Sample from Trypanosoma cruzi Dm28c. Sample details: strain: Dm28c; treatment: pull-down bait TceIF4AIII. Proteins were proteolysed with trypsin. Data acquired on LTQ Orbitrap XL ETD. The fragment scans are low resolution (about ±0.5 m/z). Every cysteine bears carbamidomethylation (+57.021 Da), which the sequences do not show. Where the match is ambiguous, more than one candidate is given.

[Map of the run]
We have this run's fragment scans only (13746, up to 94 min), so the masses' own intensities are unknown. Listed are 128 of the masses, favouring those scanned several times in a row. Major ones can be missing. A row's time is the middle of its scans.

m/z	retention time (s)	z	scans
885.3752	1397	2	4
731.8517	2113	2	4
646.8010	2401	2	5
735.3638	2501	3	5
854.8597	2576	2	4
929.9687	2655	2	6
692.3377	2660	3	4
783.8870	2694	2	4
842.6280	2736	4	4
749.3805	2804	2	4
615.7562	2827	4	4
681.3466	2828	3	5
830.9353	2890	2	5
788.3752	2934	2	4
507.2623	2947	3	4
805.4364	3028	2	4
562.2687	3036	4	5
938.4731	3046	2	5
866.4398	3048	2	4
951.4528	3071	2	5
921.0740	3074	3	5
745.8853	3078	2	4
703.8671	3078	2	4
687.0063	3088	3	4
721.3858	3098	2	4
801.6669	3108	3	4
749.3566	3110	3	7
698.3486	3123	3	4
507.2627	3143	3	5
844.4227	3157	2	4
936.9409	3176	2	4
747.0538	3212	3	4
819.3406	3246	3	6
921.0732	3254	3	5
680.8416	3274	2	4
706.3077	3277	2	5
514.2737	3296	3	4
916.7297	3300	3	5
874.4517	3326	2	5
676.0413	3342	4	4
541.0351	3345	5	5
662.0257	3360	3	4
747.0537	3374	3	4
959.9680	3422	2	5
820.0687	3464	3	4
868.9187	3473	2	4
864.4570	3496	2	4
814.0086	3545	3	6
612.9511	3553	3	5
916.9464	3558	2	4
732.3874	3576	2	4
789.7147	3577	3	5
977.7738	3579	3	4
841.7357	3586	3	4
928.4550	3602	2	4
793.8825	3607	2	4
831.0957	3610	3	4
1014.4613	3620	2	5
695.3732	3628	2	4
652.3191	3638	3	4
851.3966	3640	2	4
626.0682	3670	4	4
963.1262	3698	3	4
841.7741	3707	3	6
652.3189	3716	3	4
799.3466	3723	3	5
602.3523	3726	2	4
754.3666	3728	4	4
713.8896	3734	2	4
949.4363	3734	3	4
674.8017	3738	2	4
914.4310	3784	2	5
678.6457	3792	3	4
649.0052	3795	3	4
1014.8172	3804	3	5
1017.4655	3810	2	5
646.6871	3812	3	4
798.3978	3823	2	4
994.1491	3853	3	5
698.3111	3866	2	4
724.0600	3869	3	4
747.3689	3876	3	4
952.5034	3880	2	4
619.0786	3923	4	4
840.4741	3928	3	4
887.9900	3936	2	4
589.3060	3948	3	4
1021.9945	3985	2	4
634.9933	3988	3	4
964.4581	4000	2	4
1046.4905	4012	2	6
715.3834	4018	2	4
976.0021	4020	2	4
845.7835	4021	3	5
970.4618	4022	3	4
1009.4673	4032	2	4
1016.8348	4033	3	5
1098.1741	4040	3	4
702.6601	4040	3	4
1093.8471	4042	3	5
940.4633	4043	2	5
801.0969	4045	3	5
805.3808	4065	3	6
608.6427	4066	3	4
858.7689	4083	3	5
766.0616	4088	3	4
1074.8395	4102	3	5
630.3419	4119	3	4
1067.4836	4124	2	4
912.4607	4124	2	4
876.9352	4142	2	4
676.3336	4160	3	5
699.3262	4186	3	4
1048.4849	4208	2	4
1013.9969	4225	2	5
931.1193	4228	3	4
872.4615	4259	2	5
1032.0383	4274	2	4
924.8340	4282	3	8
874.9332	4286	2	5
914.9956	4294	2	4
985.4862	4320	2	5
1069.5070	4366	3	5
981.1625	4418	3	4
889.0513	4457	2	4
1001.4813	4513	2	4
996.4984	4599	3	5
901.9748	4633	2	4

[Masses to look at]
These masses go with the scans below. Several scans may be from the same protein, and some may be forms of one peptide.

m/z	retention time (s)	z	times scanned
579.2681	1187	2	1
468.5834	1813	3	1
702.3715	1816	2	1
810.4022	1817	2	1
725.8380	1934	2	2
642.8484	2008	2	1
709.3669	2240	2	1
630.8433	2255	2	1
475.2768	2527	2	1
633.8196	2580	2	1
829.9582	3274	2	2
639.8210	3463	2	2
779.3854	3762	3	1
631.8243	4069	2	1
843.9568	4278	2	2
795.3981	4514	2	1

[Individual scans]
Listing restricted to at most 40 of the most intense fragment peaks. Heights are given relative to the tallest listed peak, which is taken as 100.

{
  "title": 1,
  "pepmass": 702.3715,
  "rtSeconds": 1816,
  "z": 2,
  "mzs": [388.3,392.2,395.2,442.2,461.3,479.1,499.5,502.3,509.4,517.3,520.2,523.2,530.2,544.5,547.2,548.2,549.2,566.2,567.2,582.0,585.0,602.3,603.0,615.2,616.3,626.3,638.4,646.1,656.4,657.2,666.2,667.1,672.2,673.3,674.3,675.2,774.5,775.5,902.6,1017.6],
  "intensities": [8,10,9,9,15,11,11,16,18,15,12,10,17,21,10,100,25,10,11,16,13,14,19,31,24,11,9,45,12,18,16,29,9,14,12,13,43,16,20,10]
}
Assignment: LSADDKSAVEAAVK
Estimated confidence: 99%
From: Glucose-regulated protein 78 (TCDM_08367, V5BCB8)
Ion assignments: 646.1 (y(13)^2+), 774.5 (y(8)), 902.6 (y(9)), 775.5 (y(8) isotope), 502.3 (b(5)), 517.3 (y(5)), 602.3 (a(6) or y(12)^2+), 1017.6 (y(10)), 388.3 (y(4))

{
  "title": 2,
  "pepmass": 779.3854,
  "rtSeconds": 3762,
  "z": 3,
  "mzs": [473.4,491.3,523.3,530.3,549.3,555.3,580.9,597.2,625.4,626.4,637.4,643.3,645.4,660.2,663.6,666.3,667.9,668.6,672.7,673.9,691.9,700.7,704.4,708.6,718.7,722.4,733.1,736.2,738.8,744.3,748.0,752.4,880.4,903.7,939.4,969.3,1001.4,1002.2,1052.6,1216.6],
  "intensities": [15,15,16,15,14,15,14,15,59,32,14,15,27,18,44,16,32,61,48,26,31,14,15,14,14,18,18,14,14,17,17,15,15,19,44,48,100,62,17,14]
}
Assignment: none found

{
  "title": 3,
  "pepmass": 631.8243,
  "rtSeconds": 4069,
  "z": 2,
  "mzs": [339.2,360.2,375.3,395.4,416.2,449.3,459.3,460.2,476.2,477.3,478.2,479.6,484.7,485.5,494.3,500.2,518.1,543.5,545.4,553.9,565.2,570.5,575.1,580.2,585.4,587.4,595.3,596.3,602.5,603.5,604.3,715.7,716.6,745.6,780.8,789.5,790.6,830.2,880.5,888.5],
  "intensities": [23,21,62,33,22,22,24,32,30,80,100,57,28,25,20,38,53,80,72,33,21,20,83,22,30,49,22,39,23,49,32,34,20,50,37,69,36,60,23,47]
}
Assignment: [Acetyl]-MQSELSGILSR
Estimated confidence: 90%
From: Aminotransferase class IV (TCDM_04704, V5B0F3)
Ion assignments: 545.4 (y(5)), 375.3 (y(3)), 518.1 (b(4)), 745.6 (y(7)), 888.5 (b(8)), 500.2 (b(4)-H2O)

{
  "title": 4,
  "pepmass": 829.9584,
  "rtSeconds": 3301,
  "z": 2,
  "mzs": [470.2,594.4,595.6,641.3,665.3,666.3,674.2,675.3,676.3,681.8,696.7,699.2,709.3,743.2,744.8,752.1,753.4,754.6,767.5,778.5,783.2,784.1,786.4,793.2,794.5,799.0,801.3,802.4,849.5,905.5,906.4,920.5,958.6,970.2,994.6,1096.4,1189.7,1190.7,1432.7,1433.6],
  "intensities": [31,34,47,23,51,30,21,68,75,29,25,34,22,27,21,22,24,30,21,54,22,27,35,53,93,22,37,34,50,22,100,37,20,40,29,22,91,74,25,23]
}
Assignment: IINEPTAAAIAYGLNK
Estimated confidence: 90%
From: Glucose-regulated protein 78 (TCDM_08367, V5BCB8)
Ion assignments: 1189.7 (y(12)), 1190.7 (y(12) isotope), 778.5 (y(7)), 665.3 (y(6)), 849.5 (y(8)), 595.6 (y(12)^2+), 920.5 (y(9)), 594.4 (y(5)), 470.2 (b(4)), 994.6 (b(10)), 1432.7 (y(14)), 1433.6 (y(14) isotope)

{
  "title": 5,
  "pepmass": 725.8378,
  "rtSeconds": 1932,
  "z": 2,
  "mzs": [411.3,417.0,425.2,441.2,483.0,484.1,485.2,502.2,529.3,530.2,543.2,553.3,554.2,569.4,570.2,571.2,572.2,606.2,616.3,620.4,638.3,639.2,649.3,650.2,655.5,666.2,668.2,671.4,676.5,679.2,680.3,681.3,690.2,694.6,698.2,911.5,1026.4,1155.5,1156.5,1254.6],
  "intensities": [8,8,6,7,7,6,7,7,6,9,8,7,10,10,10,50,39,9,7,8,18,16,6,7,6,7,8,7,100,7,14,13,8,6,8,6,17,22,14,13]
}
Assignment: VPVEDDDGNVTYK
Estimated confidence: 99%
From: ABC transporter (TCDM_03086, V5BPQ0)
Ion assignments: 676.5 (y(12)^2+), 1155.5 (y(10)), 1026.4 (y(9)), 1156.5 (y(10) isotope), 681.3 (y(6)), 1254.6 (y(11)), 569.4 (y(10)-H2O^2+), 411.3 (y(3)), 911.5 (y(8)), 425.2 (b(4)), 655.5 (b(6))

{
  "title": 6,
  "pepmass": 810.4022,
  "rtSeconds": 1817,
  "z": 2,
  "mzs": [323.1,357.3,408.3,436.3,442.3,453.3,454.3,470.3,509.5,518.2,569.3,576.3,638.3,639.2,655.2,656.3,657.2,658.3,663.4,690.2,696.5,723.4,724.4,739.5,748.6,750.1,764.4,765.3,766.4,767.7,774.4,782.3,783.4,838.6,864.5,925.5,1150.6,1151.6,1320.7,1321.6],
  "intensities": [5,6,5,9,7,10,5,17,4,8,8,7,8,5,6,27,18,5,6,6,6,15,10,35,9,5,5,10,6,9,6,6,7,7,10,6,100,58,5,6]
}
Assignment: NNAGLPQSVSSSTTTR
Estimated confidence: 90%
From: RRM domain-containing protein (TCDM_01744, V5BNU6)
Ion assignments: 1150.6 (y(11)), 1151.6 (y(11) isotope), 739.5 (y(7)), 470.3 (b(5)), 864.5 (b(9)-NH3), 453.3 (b(5)-NH3), 838.6 (y(8)), 442.3 (a(5)), 782.3 (b(8)), 925.5 (y(9)), 357.3 (b(4)), 696.5 (y(14)^2+), 1320.7 (y(13)), 764.4 (b(8)-H2O)

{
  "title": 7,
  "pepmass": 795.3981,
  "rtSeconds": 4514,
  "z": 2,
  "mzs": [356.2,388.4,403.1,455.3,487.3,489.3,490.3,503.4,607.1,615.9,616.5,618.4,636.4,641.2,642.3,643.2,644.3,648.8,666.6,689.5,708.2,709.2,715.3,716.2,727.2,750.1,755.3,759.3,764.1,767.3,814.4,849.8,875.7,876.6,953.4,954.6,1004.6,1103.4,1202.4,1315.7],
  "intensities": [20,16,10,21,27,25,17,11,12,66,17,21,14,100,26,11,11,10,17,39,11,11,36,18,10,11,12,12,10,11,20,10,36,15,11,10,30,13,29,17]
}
Assignment: [Gln->pyro-Glu]-QFTPEEVSAMVLQK
Estimated confidence: 99%
From: Glucose-regulated protein 78 (TCDM_08367, V5BCB8)
Ion assignments: 615.9 (y(11)^2+), 689.5 (y(6)), 875.7 (y(8)), 715.3 (b(6)), 1004.6 (y(9)), 487.3 (y(4)), 618.4 (y(5)), 814.4 (b(7)), 716.2 (b(6) isotope), 1315.7 (b(12)), 666.6 (y(12)^2+), 388.4 (y(3)), 876.6 (y(8) isotope)

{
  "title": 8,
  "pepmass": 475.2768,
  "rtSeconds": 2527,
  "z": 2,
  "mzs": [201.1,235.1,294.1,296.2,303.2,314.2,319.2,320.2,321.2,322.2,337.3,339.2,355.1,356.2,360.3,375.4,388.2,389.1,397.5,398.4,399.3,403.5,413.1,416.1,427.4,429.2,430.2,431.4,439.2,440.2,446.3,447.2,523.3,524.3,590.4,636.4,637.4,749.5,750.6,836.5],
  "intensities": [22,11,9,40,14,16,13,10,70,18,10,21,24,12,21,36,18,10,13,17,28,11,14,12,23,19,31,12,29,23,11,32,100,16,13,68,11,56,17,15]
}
Assignment: ISLLYNAR
Estimated confidence: 99%
From: Aminotransferase class IV (TCDM_04704, V5B0F3)
Ion assignments: 523.3 (y(4)), 636.4 (y(5)), 749.5 (y(6)), 296.2 (b(3)-H2O), 375.4 (y(6)^2+), 399.3 (a(4)), 427.4 (b(4)), 201.1 (b(2)), 360.3 (y(3)), 750.6 (y(6) isotope), 524.3 (y(4) isotope), 314.2 (b(3)), 836.5 (y(7)), 590.4 (b(5)), 637.4 (y(5) isotope)

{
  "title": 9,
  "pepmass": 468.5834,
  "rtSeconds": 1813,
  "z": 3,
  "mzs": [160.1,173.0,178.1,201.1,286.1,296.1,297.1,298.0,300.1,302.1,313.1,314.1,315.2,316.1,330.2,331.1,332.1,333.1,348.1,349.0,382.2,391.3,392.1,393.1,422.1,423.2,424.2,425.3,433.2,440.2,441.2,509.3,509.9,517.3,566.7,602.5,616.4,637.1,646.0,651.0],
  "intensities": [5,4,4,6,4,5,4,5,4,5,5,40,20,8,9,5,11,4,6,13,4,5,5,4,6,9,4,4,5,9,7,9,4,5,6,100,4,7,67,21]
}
Assignment: LSADDKSAVEAAVK
Estimated confidence: 99%
From: Glucose-regulated protein 78 (TCDM_08367, V5BCB8)
Ion assignments: 602.5 (y(12)^2+), 646.0 (y(13)^2+), 201.1 (b(2)), 517.3 (y(5)), 173.0 (a(2)), 616.4 (y(6))

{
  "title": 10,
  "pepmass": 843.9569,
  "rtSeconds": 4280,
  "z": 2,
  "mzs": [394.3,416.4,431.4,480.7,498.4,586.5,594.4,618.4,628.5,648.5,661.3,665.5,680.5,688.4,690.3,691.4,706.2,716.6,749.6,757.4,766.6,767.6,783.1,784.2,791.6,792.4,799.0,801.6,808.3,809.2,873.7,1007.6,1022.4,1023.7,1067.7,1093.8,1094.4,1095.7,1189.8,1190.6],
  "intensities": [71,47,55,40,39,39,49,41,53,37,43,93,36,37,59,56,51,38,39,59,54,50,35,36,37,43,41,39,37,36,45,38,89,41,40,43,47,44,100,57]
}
Assignment: [Formyl]-IINEPTAAAIAYGLNK
Estimated confidence: 40%
From: Glucose-regulated protein 78 (TCDM_08367, V5BCB8), if the peptide is right
Ion assignments: 1189.8 (y(12)), 665.5 (y(6)), 1190.6 (y(12) isotope), 431.4 (y(4)), 594.4 (y(5)), 1093.8 (b(11)), 498.4 (b(4)), 749.6 (b(7)-H2O)

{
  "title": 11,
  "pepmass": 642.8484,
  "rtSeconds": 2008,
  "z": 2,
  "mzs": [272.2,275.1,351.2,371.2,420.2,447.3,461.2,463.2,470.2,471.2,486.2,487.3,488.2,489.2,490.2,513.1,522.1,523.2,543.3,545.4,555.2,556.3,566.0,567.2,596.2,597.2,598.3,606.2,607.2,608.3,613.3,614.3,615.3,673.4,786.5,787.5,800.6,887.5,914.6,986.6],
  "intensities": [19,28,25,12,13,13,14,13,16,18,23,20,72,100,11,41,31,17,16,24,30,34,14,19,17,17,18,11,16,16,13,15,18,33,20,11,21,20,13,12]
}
Assignment: LEQQLQEIQR
Estimated confidence: 90%
From: AATF leucine zipper-containing domain-containing protein (TCDM_00959, V5BQR9)
Ion assignments: 513.1 (y(8)-H2O^2+), 673.4 (y(5)), 522.1 (y(8)^2+), 545.4 (y(4)), 786.5 (y(6)), 471.2 (a(4)), 914.6 (y(7)), 371.2 (b(3)), 787.5 (y(6) isotope)

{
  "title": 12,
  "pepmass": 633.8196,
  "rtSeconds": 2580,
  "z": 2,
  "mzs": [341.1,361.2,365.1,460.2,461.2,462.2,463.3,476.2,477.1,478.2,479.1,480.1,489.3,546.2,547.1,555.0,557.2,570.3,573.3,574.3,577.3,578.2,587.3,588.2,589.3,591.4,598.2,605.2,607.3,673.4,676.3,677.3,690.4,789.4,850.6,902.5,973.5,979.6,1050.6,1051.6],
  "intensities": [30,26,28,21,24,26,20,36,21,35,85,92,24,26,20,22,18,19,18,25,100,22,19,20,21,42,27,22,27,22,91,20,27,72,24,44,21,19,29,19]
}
Assignment: SNYLLVTEDGR
Estimated confidence: 98%
From: Aminotransferase class IV (TCDM_04704, V5B0F3)
Ion assignments: 577.3 (y(5)), 676.3 (y(6)), 789.4 (y(7)), 902.5 (y(8)), 591.4 (b(5)), 476.2 (y(4)), 478.2 (b(4)), 365.1 (b(3)), 690.4 (b(6)), 574.3 (b(5)-NH3), 461.2 (b(4)-NH3), 578.2 (y(5) isotope), 673.4 (b(6)-NH3), 460.2 (b(4)-H2O), 677.3 (y(6) isotope), 573.3 (b(5)-H2O)

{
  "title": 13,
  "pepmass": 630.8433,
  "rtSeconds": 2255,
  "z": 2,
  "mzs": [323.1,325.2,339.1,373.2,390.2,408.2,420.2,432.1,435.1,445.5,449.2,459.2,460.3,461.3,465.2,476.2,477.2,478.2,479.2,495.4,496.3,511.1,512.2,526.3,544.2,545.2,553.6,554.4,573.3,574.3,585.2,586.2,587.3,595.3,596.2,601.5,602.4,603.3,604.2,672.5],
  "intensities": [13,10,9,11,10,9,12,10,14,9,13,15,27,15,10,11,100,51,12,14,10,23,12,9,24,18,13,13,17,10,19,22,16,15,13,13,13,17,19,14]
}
Assignment: unidentified

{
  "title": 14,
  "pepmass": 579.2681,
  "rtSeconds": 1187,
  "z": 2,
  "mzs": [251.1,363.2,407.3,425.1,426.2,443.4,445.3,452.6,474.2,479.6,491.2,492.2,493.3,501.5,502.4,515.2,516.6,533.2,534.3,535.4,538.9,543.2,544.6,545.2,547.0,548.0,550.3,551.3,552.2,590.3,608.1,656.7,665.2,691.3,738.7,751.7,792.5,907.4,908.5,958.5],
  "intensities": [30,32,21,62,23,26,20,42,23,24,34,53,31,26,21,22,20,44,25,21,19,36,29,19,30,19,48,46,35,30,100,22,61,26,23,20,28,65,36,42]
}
Assignment: YSDTTVQTDK
Estimated confidence: 99%
From: Glucose-regulated protein 78 (TCDM_08367, V5BCB8)
Ion assignments: 907.4 (y(8)), 908.5 (y(8) isotope), 491.2 (y(4)), 363.2 (y(3)), 251.1 (b(2)), 590.3 (y(5)), 792.5 (y(7)), 691.3 (y(6)), 474.2 (y(4)-NH3), 445.3 (y(8)-H2O^2+)

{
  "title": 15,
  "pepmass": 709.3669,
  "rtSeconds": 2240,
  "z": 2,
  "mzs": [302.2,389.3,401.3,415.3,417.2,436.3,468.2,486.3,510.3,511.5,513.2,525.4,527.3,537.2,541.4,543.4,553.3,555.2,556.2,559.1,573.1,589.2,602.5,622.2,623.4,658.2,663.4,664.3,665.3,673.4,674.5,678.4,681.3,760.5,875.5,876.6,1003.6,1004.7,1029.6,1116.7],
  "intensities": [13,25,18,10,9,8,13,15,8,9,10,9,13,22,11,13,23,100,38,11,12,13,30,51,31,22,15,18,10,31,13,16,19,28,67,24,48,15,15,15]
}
Assignment: TAELQDSANVITR
Estimated confidence: 99%
From: Uncharacterized protein (TCDM_10700, V5B6S0)
Ion assignments: 875.5 (y(8)), 1003.6 (y(9)), 673.4 (y(6)), 602.5 (y(5)), 760.5 (y(7)), 389.3 (y(3)), 876.6 (y(8) isotope), 658.2 (b(6)), 1116.7 (y(10)), 1029.6 (b(10)), 1004.7 (y(9) isotope), 302.2 (b(3)), 543.4 (b(5)), 674.5 (y(6) isotope), 559.1 (y(10)^2+), 415.3 (b(4)), 525.4 (b(5)-H2O)

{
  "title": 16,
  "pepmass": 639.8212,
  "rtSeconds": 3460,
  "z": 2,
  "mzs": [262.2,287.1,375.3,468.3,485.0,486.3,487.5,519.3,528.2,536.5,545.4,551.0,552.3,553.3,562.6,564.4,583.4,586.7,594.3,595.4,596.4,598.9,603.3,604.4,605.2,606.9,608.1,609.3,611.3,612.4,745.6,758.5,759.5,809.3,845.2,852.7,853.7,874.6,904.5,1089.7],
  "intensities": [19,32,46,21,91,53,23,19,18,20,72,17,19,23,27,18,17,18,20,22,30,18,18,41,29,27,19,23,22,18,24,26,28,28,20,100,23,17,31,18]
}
Relative to scan 3, this peptide measures about 15.99 Da heavier. Shared peaks include scan 3's y(3), y(5) and y(7). Shifted by that mass: that scan's b(8) to 904.5.
Assignment: [Acetyl]-M[Oxidation]QSELSGILSR
Estimated confidence: 99%
From: Aminotransferase class IV (TCDM_04704, V5B0F3)
Ion assignments: 545.4 (y(5)), 375.3 (y(3)), 904.5 (b(8)), 745.6 (y(7)), 262.2 (y(2)), 1089.7 (y(10)), 874.6 (y(8))

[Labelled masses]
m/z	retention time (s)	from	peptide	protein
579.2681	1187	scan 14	YSDTTVQTDK	Glucose-regulated protein 78 (V5BCB8)
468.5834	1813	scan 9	LSADDKSAVEAAVK	Glucose-regulated protein 78 (V5BCB8)
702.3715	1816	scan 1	LSADDKSAVEAAVK	Glucose-regulated protein 78 (V5BCB8)
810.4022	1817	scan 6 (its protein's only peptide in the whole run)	NNAGLPQSVSSSTTTR	RRM domain-containing protein (V5BNU6) (rests on one peptide)
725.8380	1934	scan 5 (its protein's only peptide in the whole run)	VPVEDDDGNVTYK	ABC transporter (V5BPQ0) (rests on one peptide)
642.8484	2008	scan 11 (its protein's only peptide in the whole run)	LEQQLQEIQR	AATF leucine zipper-containing domain-containing protein (V5BQR9) (rests on one peptide)
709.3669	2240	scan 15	TAELQDSANVITR	Uncharacterized protein (V5B6S0)
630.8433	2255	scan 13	unlabelled	-
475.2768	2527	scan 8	ISLLYNAR	Aminotransferase class IV (V5B0F3)
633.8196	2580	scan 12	SNYLLVTEDGR	Aminotransferase class IV (V5B0F3)
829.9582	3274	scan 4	IINEPTAAAIAYGLNK	Glucose-regulated protein 78 (V5BCB8)
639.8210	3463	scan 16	[Acetyl]-M[Oxidation]QSELSGILSR	Aminotransferase class IV (V5B0F3)
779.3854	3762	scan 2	unlabelled	-
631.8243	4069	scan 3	[Acetyl]-MQSELSGILSR	Aminotransferase class IV (V5B0F3)
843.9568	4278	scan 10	[Formyl]-IINEPTAAAIAYGLNK (only a guess)	Glucose-regulated protein 78 (V5BCB8), if the peptide is right
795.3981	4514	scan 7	[Gln->pyro-Glu]-QFTPEEVSAMVLQK	Glucose-regulated protein 78 (V5BCB8)

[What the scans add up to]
- Scans 1, 4, 7, 9 and 14: 4 peptides of Glucose-regulated protein 78 (TCDM_08367, V5BCB8). These scans cover residues 101-110, 137-150, 196-211 and 584-597 of its 651 residues. Scan 10 may belong here too.
- Scans 3, 8, 12 and 16: 3 peptides of Aminotransferase class IV (TCDM_04704, V5B0F3). These scans cover residues 97-107, 277-284 and 331-341 of its 469 residues.